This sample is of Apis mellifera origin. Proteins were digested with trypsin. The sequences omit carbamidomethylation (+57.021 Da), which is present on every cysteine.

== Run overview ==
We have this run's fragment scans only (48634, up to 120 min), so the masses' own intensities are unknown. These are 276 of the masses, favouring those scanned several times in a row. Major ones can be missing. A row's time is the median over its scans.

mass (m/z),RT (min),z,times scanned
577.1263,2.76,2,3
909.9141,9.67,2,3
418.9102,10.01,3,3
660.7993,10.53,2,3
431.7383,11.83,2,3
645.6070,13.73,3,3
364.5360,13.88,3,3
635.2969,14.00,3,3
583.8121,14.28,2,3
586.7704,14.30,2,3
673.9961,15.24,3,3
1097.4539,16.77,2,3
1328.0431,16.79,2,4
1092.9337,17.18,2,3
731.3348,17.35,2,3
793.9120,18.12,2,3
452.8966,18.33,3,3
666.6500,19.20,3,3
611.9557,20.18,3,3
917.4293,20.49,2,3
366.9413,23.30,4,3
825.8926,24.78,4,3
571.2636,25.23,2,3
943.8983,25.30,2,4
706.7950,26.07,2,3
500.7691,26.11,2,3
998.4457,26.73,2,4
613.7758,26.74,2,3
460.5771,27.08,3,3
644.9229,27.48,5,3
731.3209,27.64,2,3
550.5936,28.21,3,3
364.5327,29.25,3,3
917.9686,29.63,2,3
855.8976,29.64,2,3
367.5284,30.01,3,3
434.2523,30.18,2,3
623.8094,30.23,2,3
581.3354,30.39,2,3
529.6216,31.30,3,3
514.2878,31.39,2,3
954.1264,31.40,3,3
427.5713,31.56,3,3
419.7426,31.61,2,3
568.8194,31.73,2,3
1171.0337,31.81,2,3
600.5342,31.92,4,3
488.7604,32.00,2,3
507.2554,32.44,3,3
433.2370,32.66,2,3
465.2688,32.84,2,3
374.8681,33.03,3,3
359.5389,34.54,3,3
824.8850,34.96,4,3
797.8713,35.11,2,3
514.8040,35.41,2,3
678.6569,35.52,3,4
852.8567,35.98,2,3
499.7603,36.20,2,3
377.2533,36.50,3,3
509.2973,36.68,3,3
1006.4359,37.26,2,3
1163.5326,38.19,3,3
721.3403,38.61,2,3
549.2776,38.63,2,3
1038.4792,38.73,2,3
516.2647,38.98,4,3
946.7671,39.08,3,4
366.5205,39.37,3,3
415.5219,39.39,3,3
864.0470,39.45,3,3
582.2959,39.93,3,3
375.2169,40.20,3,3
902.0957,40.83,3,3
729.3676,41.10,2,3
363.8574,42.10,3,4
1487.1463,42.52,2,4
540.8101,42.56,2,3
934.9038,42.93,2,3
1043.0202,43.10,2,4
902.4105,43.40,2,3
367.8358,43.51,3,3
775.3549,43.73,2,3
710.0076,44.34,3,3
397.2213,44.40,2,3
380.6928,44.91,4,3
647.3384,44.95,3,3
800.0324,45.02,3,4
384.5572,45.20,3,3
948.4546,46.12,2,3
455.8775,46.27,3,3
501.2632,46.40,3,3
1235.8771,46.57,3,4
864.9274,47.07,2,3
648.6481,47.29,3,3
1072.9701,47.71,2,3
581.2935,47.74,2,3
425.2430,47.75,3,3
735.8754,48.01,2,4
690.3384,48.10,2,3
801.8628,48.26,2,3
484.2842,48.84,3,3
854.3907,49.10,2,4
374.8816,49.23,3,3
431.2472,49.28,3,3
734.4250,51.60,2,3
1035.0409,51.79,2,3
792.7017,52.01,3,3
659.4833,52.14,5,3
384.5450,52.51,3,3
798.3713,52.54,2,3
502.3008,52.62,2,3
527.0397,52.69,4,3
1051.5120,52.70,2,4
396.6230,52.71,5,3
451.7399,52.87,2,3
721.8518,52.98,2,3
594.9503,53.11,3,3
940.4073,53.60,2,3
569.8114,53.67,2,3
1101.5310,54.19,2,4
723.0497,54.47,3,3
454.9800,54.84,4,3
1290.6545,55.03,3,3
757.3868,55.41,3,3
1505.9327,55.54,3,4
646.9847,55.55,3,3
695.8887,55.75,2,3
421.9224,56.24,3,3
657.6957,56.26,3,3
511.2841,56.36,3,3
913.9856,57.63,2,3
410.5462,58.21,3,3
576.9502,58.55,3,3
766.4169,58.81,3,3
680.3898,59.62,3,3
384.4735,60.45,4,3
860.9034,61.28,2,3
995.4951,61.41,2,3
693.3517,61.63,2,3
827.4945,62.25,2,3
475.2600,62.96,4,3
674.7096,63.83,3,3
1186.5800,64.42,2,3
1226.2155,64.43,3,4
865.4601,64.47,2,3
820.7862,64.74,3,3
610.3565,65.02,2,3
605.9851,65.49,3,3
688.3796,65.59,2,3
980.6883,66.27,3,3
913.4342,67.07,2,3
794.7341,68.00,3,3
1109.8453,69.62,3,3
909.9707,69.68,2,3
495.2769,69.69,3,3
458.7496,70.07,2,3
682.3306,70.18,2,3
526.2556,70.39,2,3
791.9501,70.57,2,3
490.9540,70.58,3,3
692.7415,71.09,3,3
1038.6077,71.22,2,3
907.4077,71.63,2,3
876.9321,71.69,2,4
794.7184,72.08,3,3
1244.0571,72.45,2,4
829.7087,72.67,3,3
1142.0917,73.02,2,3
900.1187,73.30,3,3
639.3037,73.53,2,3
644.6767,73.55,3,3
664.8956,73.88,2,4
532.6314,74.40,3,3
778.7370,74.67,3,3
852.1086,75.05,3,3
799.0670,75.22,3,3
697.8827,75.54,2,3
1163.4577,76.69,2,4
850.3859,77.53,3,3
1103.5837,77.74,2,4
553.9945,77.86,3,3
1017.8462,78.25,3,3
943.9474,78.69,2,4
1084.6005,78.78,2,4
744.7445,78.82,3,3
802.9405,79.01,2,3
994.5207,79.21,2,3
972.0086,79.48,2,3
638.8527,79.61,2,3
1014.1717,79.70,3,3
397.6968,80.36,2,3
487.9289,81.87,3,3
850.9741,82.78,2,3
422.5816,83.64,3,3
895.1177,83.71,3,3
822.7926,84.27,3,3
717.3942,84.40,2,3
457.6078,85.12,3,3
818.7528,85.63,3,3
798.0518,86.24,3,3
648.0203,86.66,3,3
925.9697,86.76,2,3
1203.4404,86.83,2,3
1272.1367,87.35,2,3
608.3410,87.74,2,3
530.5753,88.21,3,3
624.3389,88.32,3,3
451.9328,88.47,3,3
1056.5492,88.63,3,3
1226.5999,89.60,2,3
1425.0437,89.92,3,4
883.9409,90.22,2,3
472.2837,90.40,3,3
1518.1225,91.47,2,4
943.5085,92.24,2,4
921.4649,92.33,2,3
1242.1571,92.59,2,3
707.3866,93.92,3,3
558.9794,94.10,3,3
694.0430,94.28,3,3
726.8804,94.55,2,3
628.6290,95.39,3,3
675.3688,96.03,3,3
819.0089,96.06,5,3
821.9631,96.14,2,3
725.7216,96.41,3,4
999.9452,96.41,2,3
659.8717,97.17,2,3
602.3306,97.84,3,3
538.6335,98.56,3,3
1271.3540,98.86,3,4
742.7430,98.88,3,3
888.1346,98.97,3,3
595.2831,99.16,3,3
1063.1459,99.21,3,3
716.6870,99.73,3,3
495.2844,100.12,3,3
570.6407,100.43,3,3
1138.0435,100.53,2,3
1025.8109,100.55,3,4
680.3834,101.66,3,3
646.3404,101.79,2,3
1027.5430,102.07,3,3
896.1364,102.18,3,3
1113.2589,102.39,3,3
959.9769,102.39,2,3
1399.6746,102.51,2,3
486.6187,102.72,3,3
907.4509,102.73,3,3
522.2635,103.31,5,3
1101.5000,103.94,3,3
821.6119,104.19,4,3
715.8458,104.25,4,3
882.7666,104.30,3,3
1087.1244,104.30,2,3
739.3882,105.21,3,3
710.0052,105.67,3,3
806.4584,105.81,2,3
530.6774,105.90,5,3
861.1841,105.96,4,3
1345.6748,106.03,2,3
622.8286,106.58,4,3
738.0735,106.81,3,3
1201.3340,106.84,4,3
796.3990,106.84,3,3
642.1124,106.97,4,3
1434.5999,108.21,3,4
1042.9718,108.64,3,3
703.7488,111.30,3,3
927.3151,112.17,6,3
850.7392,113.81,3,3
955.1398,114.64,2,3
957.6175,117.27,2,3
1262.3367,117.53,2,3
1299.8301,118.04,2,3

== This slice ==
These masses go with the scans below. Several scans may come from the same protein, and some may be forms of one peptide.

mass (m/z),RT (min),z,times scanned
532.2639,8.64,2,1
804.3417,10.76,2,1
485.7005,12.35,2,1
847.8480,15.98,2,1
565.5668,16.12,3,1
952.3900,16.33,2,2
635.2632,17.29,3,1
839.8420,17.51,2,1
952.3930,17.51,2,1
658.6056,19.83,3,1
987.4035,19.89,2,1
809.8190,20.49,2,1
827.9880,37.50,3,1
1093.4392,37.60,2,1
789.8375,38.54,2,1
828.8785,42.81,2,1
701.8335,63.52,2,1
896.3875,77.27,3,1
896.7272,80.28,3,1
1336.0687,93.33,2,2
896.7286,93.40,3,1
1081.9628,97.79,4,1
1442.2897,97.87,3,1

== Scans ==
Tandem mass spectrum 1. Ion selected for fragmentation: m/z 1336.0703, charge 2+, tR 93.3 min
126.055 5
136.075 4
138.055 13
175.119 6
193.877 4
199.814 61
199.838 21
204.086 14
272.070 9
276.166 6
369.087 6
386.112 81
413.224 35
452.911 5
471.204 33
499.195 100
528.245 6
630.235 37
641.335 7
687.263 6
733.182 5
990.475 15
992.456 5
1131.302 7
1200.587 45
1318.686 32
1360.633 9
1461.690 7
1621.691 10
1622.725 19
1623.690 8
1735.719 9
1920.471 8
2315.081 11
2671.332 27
Call: CQ(-nh3)NLMGSYICTCPLGYELDHTR, likely or CQN(-nh3)LMGSYICTCPLGYELDHTR, long shot
These differ only in where the modification sits.
Peak labels (best match): 136.075 imm(Y), 175.119 y1+, 272.070 b2+, 276.166 y2+, 369.087 b3-NH3+, 386.112 b3+, 413.224 y3+, 471.204 a4+, 499.195 b4+, 528.245 y4+, 630.235 b5+, 641.335 y5+, 687.263 b6+, 990.475 y8+, 1200.587 y10+, 1360.633 y11+, 1461.690 y12+, 1621.691 y13+

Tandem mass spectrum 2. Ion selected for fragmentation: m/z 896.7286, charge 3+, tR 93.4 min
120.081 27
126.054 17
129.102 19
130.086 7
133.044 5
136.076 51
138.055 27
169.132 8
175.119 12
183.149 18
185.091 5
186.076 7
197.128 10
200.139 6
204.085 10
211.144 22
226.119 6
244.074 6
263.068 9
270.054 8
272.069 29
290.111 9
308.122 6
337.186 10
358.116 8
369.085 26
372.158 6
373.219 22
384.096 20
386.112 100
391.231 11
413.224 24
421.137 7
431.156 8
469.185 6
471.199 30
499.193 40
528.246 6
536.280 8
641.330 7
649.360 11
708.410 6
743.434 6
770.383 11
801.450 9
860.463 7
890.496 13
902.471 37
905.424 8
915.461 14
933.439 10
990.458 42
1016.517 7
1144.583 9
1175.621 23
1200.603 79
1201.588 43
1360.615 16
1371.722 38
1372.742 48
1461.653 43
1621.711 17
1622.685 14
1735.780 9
Call: CQNLMGSYICTCPLGYELDHTR, near certain
Peak labels: 133.044 a1+, 136.076 imm(Y), 175.119 y1+, 183.149 int. PL-CO, 211.144 int. PL, 272.069 b2-NH3+, 290.111 int. GSY-H2O, 308.122 int. GSY, 386.112 b3-NH3+, 413.224 y3+, 499.193 b4-NH3+, 528.246 y4+, 641.330 y5+, 770.383 y6+, 933.439 y7+, 990.458 y8+, 1200.603 y10+, 1360.615 y11+, 1461.653 y12+, 1621.711 y13+

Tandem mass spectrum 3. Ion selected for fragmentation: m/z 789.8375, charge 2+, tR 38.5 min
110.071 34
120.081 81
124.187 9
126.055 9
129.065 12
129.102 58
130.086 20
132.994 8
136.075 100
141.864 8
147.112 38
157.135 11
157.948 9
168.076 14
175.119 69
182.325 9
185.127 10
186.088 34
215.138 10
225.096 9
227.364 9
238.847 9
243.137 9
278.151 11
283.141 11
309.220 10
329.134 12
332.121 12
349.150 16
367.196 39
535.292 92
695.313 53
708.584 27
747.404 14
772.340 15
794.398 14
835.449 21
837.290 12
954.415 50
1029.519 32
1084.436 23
Call: QGYFECVCPAGYK, near certain
Peak labels: 120.081 imm(F), 129.065 int. AG, 129.102 y1-H2O+, 130.086 y1-NH3+, 136.075 imm(Y), 147.112 y1+, 168.076 b2-H2O+, 186.088 b2+, 332.121 b3-NH3+, 349.150 b3+, 367.196 y3+, 535.292 y5+, 695.313 y6+, 794.398 y7+, 954.415 y8+

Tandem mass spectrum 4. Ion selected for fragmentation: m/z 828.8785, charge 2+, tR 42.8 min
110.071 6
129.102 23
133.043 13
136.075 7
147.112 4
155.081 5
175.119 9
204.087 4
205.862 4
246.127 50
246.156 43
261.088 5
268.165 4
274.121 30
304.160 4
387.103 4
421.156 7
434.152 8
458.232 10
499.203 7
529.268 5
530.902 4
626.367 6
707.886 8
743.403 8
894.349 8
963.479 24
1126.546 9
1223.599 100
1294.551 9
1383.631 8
Call: CICPYGYTLAPDAR, near certain
Peak labels: 133.043 a1+, 136.075 imm(Y), 175.119 y1+, 246.127 a2+, 246.156 y2+, 274.121 b2+, 434.152 b3+, 458.232 y4+, 529.268 y5+, 743.403 y7+, 963.479 y9+, 1126.546 y10+, 1223.599 y11+, 1383.631 y12+

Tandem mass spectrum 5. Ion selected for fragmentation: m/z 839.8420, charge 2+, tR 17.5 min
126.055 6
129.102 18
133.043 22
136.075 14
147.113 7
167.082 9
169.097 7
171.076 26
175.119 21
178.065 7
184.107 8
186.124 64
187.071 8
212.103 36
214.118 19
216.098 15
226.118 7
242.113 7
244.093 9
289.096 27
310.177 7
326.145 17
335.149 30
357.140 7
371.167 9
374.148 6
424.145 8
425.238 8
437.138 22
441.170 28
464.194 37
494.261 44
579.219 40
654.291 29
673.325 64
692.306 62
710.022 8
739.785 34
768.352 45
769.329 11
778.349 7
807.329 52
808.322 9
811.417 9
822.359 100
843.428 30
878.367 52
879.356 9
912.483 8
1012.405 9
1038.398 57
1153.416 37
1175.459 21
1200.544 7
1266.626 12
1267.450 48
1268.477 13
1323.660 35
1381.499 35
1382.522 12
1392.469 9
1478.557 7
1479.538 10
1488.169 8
Call: LSPNNDCADIDECR, near certain
Peak labels: 133.043 imm(C(cam)), 175.119 y1+, 326.145 int. PNN, 335.149 y2+, 441.170 int. PNND, 464.194 y3+, 579.219 y4+, 692.306 y5+, 739.785 y12++, 807.329 y6+, 878.367 y7+, 1038.398 y8+, 1153.416 y9+, 1381.499 y11+, 1478.557 y12+

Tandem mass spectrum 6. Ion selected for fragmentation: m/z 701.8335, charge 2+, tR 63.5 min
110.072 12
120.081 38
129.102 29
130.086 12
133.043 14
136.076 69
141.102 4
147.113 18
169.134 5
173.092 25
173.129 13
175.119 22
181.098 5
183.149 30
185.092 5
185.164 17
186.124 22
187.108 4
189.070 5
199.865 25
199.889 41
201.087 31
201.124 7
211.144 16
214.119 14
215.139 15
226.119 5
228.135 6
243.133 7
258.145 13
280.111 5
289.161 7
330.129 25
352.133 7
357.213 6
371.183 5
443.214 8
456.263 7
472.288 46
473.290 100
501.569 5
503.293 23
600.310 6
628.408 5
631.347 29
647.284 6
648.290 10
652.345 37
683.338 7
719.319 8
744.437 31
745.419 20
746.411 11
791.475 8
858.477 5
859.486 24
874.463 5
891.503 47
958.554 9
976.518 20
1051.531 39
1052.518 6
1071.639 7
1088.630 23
Call: MGYCFLQTIGGR, near certain
Peak labels: 120.081 imm(F), 133.043 imm(C(cam)), 136.076 imm(Y), 175.119 y1+, 189.070 b2+, 228.135 int. IGG, 289.161 y3+, 352.133 b3+, 503.293 y5+, 631.347 y6+, 744.437 y7+, 891.503 y8+, 1051.531 y9+

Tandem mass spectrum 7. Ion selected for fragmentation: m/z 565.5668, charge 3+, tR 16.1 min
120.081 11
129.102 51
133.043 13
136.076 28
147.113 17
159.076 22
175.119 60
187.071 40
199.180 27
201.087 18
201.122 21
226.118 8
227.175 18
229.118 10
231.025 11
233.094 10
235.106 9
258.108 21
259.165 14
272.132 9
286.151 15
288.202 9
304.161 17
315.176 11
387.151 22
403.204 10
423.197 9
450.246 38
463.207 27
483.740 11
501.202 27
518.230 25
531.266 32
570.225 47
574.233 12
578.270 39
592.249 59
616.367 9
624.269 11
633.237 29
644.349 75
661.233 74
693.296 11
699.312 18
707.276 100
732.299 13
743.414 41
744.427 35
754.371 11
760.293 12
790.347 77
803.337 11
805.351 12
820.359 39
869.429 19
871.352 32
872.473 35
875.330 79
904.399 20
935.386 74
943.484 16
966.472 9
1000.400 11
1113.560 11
Call: DRDNCVDIDECQR, near certain
Peak labels: 133.043 imm(C(cam)), 175.119 y1+, 272.132 b2+, 286.151 y2-NH3+, 463.207 y3+, 501.202 b4+, 574.233 y4-H2O+, 592.249 y4+, 633.237 a5+, 661.233 b5+, 707.276 y5+, 803.337 y6-NH3+, 820.359 y6+, 875.330 b7+, 935.386 y7+

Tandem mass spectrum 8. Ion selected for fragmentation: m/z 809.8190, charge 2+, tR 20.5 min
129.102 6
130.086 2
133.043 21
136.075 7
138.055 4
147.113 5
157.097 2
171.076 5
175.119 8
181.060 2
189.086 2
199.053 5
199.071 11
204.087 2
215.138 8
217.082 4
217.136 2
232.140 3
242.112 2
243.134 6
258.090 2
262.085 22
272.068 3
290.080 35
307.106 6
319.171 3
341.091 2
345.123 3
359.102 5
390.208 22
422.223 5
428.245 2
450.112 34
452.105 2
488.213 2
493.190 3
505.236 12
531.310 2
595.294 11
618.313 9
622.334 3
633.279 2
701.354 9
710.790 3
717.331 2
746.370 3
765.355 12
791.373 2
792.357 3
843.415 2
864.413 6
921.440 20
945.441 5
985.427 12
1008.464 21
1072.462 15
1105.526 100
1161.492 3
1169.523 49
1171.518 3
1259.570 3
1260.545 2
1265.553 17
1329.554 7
Call: CECPSGYM(ox)LDASGR, near certain
Peak labels: 133.043 a1+, 136.075 imm(Y), 175.119 y1+, 232.140 y2+, 242.112 int. PSG, 258.090 int. CP, 262.085 a2+, 272.068 b2-H2O+, 290.080 b2+, 319.171 y3+, 345.123 int. CPS, 390.208 y4+, 450.112 b3+, 488.213 y5-NH3+, 505.236 y5+, 618.313 y6+, 701.354 y7-CH4SO+, 765.355 y7+, 921.440 y9-CH4SO+, 985.427 y9+, 1072.462 y10+, 1105.526 y11-CH4SO+, 1169.523 y11+, 1265.553 y12-CH4SO+, 1329.554 y12+

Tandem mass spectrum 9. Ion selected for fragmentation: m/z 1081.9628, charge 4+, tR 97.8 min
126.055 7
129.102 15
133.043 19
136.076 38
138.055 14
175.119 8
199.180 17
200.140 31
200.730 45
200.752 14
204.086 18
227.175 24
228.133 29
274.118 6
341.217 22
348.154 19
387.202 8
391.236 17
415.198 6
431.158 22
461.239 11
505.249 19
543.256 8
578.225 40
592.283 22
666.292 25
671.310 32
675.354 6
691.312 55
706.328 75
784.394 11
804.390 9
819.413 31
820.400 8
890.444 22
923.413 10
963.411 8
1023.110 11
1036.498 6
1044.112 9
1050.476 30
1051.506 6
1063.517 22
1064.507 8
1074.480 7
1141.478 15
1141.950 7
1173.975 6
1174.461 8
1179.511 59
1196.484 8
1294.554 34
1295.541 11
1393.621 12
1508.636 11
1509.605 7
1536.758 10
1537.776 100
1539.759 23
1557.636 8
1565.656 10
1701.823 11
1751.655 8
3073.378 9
Call: NLIGSFMCICPPGYQQIGM(ox)TDECKDVDECAINSGLCR, very likely
Peak labels: 133.043 imm(C(cam)), 136.076 imm(Y), 175.119 y1+, 200.140 a2+, 228.133 b2+, 341.217 b3+, 415.198 int. PPGY, 505.249 y4+, 543.256 int. PPGYQ, 592.283 y5+, 671.310 int. PPGYQQ, 706.328 y6+, 819.413 y7+, 890.444 y8+, 923.413 b8+, 963.411 y16++, 1036.498 b9+, 1050.476 y9+, 1179.511 y10+, 1294.554 y11+, 1393.621 y12+, 1508.636 y13+

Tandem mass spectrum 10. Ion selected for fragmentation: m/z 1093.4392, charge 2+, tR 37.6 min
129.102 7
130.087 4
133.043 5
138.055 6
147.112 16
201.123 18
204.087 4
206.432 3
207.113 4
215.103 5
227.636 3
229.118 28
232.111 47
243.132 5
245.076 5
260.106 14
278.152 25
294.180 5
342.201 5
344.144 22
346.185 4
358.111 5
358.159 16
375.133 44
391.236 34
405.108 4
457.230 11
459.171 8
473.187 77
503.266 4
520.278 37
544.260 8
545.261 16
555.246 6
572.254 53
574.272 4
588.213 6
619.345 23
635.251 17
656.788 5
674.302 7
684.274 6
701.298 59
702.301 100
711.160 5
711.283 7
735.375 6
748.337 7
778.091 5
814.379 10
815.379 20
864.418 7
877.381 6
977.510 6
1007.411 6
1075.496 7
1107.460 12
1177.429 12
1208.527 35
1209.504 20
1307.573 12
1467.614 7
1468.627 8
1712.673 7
Call: unassigned

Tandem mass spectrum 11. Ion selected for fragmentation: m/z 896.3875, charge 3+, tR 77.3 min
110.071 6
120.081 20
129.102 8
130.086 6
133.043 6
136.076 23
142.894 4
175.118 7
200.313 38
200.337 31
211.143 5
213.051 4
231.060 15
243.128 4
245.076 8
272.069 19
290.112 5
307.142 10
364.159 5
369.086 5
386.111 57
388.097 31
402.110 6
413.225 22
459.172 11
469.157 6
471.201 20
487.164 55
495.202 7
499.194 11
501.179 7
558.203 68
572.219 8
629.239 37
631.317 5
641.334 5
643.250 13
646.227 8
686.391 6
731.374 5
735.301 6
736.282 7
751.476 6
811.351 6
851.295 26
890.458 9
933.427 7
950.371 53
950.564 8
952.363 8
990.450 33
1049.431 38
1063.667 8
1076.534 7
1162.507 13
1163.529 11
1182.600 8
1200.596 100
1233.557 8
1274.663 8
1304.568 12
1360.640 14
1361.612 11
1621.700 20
Compared with scan 2, the neutral mass is about 1.02 Da lighter. The peaks in common include that scan's y1+, y3+, y5+, y7+, y8+, y10+, y11+ and y13+.
Call: CQ(-nh3)NLM(ox)GSYICTCPLGYELDHTR, likely or CQN(-nh3)LM(ox)GSYICTCPLGYELDHTR, long shot
These differ only in where the modification sits.
Peak labels (best match): 110.071 imm(H), 133.043 a1+, 136.076 imm(Y), 175.118 y1+, 272.069 b2+, 369.086 b3-NH3+, 386.111 b3+, 413.225 y3+, 471.201 a4+, 499.194 b4+, 641.334 y5+, 646.227 b5+, 811.351 y13++, 933.427 y7+, 990.450 y8+, 1200.596 y10+, 1360.640 y11+, 1621.700 y13+

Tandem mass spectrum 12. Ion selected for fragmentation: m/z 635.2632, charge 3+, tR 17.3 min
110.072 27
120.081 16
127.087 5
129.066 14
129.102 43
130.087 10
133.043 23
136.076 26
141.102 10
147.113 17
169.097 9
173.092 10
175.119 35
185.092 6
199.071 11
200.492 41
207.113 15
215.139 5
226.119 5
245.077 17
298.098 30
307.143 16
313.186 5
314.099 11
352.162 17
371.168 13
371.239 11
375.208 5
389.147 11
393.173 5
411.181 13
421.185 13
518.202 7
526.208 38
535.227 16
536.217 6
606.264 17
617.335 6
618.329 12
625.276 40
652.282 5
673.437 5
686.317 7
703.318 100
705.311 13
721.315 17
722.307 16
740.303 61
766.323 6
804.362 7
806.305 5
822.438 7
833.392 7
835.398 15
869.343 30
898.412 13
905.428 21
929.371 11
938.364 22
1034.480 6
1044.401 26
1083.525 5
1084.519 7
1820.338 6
Call: HCIDVDECATPANNCK, near certain
Peak labels: 110.072 imm(H), 129.102 y1-H2O+, 130.087 y1-NH3+, 133.043 imm(C(cam)), 141.102 int. PA-CO, 147.113 y1+, 169.097 int. PA, 173.092 int. AT, 245.077 int. DE, 298.098 b2+, 307.143 y2+, 352.162 y6++, 389.147 int. CID, 393.173 b3-H2O+, 411.181 b3+, 421.185 y3+, 518.202 y4-NH3+, 526.208 b4+, 535.227 y4+, 606.264 y5+, 625.276 b5+, 703.318 y6+, 740.303 b6+, 804.362 y7+, 869.343 b7+

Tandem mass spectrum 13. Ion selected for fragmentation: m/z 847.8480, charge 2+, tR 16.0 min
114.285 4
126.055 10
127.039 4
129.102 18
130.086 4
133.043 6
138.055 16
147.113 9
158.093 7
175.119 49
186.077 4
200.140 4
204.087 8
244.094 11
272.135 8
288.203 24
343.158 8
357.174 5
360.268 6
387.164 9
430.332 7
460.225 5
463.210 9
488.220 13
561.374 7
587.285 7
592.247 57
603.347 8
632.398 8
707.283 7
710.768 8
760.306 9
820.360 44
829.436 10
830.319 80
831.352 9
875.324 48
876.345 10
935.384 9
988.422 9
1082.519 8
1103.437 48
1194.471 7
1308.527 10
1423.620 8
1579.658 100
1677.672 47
The same neutral mass as scan 7, at another charge and at about the same time. The peaks in common include scan 7's b2+, b7+, y1+, y3+, y4+, y5+, y6+ and y7+.
Call: DRDNCVDIDECQR, near certain
Peak labels: 133.043 imm(C(cam)), 158.093 y1-NH3+, 175.119 y1+, 272.135 b2+, 387.164 b3+, 463.210 y3+, 488.220 int. CVDI, 592.247 y4+, 707.283 y5+, 760.306 b6+, 820.360 y6+, 875.324 b7+, 935.384 y7+, 988.422 b8+, 1103.437 b9+, 1194.471 y9+, 1308.527 y10+, 1579.658 y12+

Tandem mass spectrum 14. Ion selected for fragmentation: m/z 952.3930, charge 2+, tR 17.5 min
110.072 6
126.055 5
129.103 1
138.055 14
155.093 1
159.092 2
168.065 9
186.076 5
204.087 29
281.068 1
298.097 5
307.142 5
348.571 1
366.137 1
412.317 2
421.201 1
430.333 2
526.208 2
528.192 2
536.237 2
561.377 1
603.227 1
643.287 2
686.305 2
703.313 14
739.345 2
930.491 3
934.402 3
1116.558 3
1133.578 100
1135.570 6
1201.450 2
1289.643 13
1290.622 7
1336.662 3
The same neutral mass as scan 12, in a different charge state and at about the same time. Recurring here: that scan's b2+, b4+, y2+ and y6+.
Call: HCIDVDECATPANNCK, very likely
Peak labels: 110.072 imm(H), 129.103 y1-H2O+, 298.097 b2+, 307.142 y2+, 526.208 b4+, 703.313 y6+, 1201.450 b10+

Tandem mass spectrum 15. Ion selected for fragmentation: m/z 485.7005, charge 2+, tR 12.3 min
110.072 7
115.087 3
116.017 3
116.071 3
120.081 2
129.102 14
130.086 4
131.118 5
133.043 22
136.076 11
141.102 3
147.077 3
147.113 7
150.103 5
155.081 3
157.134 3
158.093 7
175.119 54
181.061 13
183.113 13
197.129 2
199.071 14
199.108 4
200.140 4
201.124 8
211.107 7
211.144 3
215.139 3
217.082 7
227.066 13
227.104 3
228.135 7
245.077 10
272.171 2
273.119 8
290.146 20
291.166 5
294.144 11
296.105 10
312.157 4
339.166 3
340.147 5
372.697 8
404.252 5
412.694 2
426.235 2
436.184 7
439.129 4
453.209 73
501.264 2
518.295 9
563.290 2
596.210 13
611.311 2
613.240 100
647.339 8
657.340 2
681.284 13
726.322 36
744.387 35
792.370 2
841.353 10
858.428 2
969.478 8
Call: EDLCYDR, near certain
Peak labels: 133.043 imm(C(cam)), 136.076 imm(Y), 158.093 y1-NH3+, 175.119 y1+, 217.082 a2+, 227.066 b2-H2O+, 245.077 b2+, 273.119 y2-NH3+, 290.146 y2+, 340.147 b3-H2O+, 436.184 y3-NH3+, 439.129 int. CYD, 453.209 y3+, 596.210 y4-NH3+, 613.240 y4+, 726.322 y5+, 841.353 y6+

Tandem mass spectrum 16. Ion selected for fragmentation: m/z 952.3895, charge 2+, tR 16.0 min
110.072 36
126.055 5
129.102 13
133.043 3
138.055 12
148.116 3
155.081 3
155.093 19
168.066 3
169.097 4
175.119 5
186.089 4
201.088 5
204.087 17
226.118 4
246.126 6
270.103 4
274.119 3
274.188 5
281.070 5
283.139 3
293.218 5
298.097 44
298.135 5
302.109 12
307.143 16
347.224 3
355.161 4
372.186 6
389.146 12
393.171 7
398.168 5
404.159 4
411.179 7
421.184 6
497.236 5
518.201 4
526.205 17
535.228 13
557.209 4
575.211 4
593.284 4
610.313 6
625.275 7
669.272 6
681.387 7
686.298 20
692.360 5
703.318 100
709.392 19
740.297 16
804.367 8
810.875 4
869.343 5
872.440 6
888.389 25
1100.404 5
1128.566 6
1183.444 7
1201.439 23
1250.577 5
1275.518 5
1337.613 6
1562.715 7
The same neutral mass as scan 12, in a different charge state. Recurring here: scan 12's b5+, b6+, b7+, y2+, y3+, y4+, y6+ and y7+.
Call: HCIDVDECATPANNCK, near certain
Peak labels: 110.072 imm(H), 129.102 y1-H2O+, 133.043 imm(C(cam)), 169.097 int. PA, 246.126 int. CI-CO, 270.103 a2+, 274.119 int. CI, 283.139 int. PAN, 298.097 b2+, 307.143 y2+, 389.146 int. CID, 393.171 b3-H2O+, 404.159 y3-NH3+, 411.179 b3+, 421.184 y3+, 518.201 y4-NH3+, 526.205 b4+, 535.228 y4+, 557.209 int. PANNC, 625.275 b5+, 686.298 y6-NH3+, 703.318 y6+, 740.297 b6+, 804.367 y7+, 869.343 b7+, 1100.404 b9+, 1183.444 b10-H2O+, 1201.439 b10+

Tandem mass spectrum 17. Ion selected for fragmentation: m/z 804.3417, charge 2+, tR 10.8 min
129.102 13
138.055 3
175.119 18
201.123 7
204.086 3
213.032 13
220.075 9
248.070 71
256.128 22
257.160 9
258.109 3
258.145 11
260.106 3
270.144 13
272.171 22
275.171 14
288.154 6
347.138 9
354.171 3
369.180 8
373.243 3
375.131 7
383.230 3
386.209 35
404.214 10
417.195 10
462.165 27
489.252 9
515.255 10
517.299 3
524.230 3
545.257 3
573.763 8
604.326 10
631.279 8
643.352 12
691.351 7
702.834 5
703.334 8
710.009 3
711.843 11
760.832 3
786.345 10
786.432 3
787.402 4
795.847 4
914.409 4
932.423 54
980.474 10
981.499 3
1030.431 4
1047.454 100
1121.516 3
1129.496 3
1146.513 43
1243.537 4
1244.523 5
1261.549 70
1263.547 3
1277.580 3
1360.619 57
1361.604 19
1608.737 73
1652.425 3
Call: SCVDVDECKENPR, near certain
Peak labels: 175.119 y1+, 220.075 a2+, 248.070 b2+, 258.145 int. KE, 260.106 int. CV, 272.171 y2+, 347.138 b3+, 375.131 int. CVD, 386.209 y3+, 462.165 b4+, 515.255 y4+, 524.230 y8++, 573.763 y9++, 631.279 y10++, 643.352 y5+, 760.832 y12++, 786.345 y6-NH3+, 914.409 y7-H2O+, 932.423 y7+, 1030.431 y8-NH3+, 1047.454 y8+, 1129.496 y9-NH3+, 1146.513 y9+, 1243.537 y10-H2O+, 1244.523 y10-NH3+, 1261.549 y10+, 1360.619 y11+

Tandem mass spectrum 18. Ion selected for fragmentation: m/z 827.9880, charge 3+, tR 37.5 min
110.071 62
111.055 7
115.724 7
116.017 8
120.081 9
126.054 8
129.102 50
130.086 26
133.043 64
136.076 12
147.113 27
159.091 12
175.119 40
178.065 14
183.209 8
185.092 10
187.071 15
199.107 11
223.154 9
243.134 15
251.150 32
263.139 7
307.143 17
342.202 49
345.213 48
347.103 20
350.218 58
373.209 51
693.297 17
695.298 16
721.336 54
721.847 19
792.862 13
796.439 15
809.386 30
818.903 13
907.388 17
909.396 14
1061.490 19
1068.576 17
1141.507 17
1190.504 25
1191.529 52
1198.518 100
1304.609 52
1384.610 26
Call: ADCCCTMGAAWGPHCEICPTK, very likely
Peak labels: 110.071 imm(H), 129.102 y1-H2O+, 130.086 y1-NH3+, 133.043 imm(C(cam)), 147.113 y1+, 159.091 imm(W), 187.071 b2+, 345.213 y3+, 347.103 b3+, 907.388 y7+, 1141.507 y9+, 1198.518 y10+, 1384.610 y11+

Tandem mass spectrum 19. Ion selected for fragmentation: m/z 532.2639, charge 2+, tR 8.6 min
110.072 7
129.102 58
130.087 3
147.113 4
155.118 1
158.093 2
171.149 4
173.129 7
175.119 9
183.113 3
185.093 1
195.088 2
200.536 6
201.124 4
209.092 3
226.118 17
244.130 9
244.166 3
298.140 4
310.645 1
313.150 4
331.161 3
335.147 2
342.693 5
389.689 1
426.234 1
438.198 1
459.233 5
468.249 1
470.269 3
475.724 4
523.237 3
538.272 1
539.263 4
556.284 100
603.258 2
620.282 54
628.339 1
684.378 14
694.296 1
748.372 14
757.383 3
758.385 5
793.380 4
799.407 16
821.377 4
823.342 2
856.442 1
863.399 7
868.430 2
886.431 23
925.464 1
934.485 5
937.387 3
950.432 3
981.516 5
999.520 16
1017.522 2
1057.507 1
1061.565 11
Call: LSDKPNSM(ox)R, near certain
Peak labels: 158.093 y1-NH3+, 173.129 a2+, 175.119 y1+, 183.113 b2-H2O+, 201.124 b2+, 298.140 b3-H2O+, 310.645 y5++, 313.150 int. SDK-H2O, 331.161 int. SDK, 426.234 b4-H2O+, 459.233 y4-CH4SO+, 475.724 y8++, 523.237 y4+, 556.284 y5-CH4SO+, 603.258 y5-NH3+, 620.282 y5+, 684.378 y6-CH4SO+, 748.372 y6+, 799.407 y7-CH4SO+, 863.399 y7+, 950.432 y8+

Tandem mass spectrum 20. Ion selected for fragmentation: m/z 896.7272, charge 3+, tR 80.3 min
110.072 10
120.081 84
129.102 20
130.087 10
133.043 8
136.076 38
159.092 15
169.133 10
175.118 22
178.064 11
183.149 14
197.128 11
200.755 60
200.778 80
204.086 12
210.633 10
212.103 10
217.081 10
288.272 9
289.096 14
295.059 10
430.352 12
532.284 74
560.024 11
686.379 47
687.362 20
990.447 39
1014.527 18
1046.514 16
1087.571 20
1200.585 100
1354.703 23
The same precursor as scan 2, but 13 min earlier. Recurring here: that scan's y1+, y8+ and y10+.
Call: CQNLMGSYICTCPLGYELDHTR, toss-up
Peak labels: 110.072 imm(H), 133.043 a1+, 136.076 imm(Y), 175.118 y1+, 289.096 b2+, 990.447 y8+, 1200.585 y10+

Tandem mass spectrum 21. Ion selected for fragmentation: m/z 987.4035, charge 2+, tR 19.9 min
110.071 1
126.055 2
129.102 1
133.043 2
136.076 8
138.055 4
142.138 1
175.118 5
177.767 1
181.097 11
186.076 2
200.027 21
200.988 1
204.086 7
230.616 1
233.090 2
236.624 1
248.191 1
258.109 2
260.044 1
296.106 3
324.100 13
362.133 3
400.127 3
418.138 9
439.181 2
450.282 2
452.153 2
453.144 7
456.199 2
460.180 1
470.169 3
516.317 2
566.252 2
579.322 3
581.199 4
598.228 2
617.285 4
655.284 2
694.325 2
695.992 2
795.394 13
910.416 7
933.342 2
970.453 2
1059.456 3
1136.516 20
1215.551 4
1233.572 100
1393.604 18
Call: YCEQCPPEDSEEFKR, near certain
Peak labels: 133.043 imm(C(cam)), 136.076 imm(Y), 175.118 y1+, 258.109 int. EQ, 296.106 a2+, 324.100 b2+, 400.127 int. CEQ-H2O, 418.138 int. CEQ, 439.181 int. PPED, 450.282 y3+, 453.144 b3+, 579.322 y4+, 581.199 b4+, 617.285 y10++, 795.394 y6+, 910.416 y7+, 1136.516 y9+, 1215.551 y10-H2O+, 1233.572 y10+, 1393.604 y11+

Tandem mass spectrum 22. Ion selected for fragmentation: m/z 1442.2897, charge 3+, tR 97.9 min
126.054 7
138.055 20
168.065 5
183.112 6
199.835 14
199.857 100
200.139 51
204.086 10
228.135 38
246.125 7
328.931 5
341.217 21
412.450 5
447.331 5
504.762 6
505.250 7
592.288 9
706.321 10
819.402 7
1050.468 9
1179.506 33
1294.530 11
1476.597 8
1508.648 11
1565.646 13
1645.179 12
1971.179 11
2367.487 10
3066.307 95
The same neutral mass as scan 9, in a different charge state and at about the same time. Shared peaks include that scan's y4+, y5+, y6+, y7+, y9+, y10+, y11+ and y13+.
Call: NLIGSFMCICPPGYQQIGM(ox)TDECKDVDECAINSGLCR, likely or NLIGSFM(ox)CICPPGYQQIGMTDECKDVDECAINSGLCR, long shot
These differ only in where the modification sits.
Peak labels (best match): 200.139 a2+, 228.135 b2+, 341.217 b3+, 505.250 y4+, 592.288 y5+, 706.321 y6+, 819.402 y7+, 1050.468 y9+, 1179.506 y10+, 1294.530 y11+, 1508.648 y13+, 1645.179 y28++

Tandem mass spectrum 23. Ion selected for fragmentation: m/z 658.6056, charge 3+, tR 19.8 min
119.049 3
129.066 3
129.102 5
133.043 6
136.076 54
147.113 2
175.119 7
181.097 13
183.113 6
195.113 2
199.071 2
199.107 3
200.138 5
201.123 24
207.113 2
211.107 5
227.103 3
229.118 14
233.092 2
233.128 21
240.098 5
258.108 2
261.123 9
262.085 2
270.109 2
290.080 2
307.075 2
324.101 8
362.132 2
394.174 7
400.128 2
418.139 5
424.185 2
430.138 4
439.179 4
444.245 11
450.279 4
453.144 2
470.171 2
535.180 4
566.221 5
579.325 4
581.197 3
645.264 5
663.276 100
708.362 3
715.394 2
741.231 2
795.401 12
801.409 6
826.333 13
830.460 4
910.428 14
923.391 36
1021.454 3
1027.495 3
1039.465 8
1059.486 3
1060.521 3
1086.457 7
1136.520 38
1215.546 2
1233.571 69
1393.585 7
Same neutral mass as scan 21, in a different charge state and at about the same time. Shared peaks include that scan's y1+, y3+, y4+, y6+, y7+, y9+, y10+ and y11+.
Call: YCEQCPPEDSEEFKR, near certain
Peak labels: 133.043 imm(C(cam)), 136.076 imm(Y), 175.119 y1+, 324.101 b2+, 400.128 int. CEQ-H2O, 418.139 int. CEQ, 439.179 int. PPED, 450.279 y3+, 453.144 b3+, 579.325 y4+, 581.197 b4+, 708.362 y5+, 741.231 b5+, 795.401 y6+, 910.428 y7+, 1021.454 y8-H2O+, 1039.465 y8+, 1136.520 y9+, 1215.546 y10-H2O+, 1233.571 y10+, 1393.585 y11+

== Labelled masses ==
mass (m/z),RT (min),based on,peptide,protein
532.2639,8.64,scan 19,LSDKPNSM(ox)R,Fibrillin-2 (A0A7M7MRJ5)
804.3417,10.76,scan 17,SCVDVDECKENPR,Fibrillin-2 (A0A7M7MRJ5)
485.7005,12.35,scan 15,EDLCYDR,Fibrillin-2 (A0A7M7MRJ5)
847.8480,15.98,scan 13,DRDNCVDIDECQR,Fibrillin-2 (A0A7M7MRJ5)
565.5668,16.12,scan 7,DRDNCVDIDECQR,Fibrillin-2 (A0A7M7MRJ5)
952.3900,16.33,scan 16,HCIDVDECATPANNCK,Fibrillin-2 (A0A7M7MRJ5)
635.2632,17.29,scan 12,HCIDVDECATPANNCK,Fibrillin-2 (A0A7M7MRJ5)
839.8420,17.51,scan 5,LSPNNDCADIDECR,Fibrillin-2 (A0A7M7MRJ5)
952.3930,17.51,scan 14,HCIDVDECATPANNCK,Fibrillin-2 (A0A7M7MRJ5)
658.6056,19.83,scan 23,YCEQCPPEDSEEFKR,Fibrillin-2 (A0A7M7MRJ5)
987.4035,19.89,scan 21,YCEQCPPEDSEEFKR,Fibrillin-2 (A0A7M7MRJ5)
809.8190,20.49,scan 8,CECPSGYM(ox)LDASGR,Fibrillin-2 (A0A7M7MRJ5)
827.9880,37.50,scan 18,ADCCCTMGAAWGPHCEICPTK,Fibrillin-2 (A0A7M7MRJ5)
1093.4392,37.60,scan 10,unlabelled,-
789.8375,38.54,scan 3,QGYFECVCPAGYK,Fibrillin-2 (A0A7M7MRJ5)
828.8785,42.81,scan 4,CICPYGYTLAPDAR,Fibrillin-2 (A0A7M7MRJ5)
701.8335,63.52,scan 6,MGYCFLQTIGGR,Fibrillin-2 (A0A7M7MRJ5)
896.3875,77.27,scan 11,CQ(-nh3)NLM(ox)GSYICTCPLGYELDHTR (uncertain),"Fibrillin-2 (A0A7M7MRJ5), if the peptide is right"
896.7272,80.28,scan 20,CQNLMGSYICTCPLGYELDHTR (uncertain),"Fibrillin-2 (A0A7M7MRJ5), if the peptide is right"
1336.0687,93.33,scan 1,CQ(-nh3)NLMGSYICTCPLGYELDHTR (uncertain),"Fibrillin-2 (A0A7M7MRJ5), if the peptide is right"
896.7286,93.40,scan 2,CQNLMGSYICTCPLGYELDHTR,Fibrillin-2 (A0A7M7MRJ5)
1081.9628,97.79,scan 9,NLIGSFMCICPPGYQQIGM(ox)TDECKDVDECAINSGLCR,Fibrillin-2 (A0A7M7MRJ5)
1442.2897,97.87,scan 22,NLIGSFMCICPPGYQQIGM(ox)TDECKDVDECAINSGLCR (site uncertain),Fibrillin-2 (A0A7M7MRJ5)

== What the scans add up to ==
- Scans 2, 3, 4, 5, 6, 7, 8, 9, 12, 13, 14, 15, 16, 17, 18, 19, 21, 22 and 23: 14 peptides of Fibrillin-2 (LOC100577456, A0A7M7MRJ5). These scans cover residues 1233-1245, 1825-1837, 1883-1895, 1922-1935, 1989-2010, 2048-2056, 2062-2068, 2101-2115, 2154-2167, 2236-2265, 2270-2306, 2339-2350 and 2364-2384 of its 2876 residues. Scans 1, 11 and 20 may belong here too.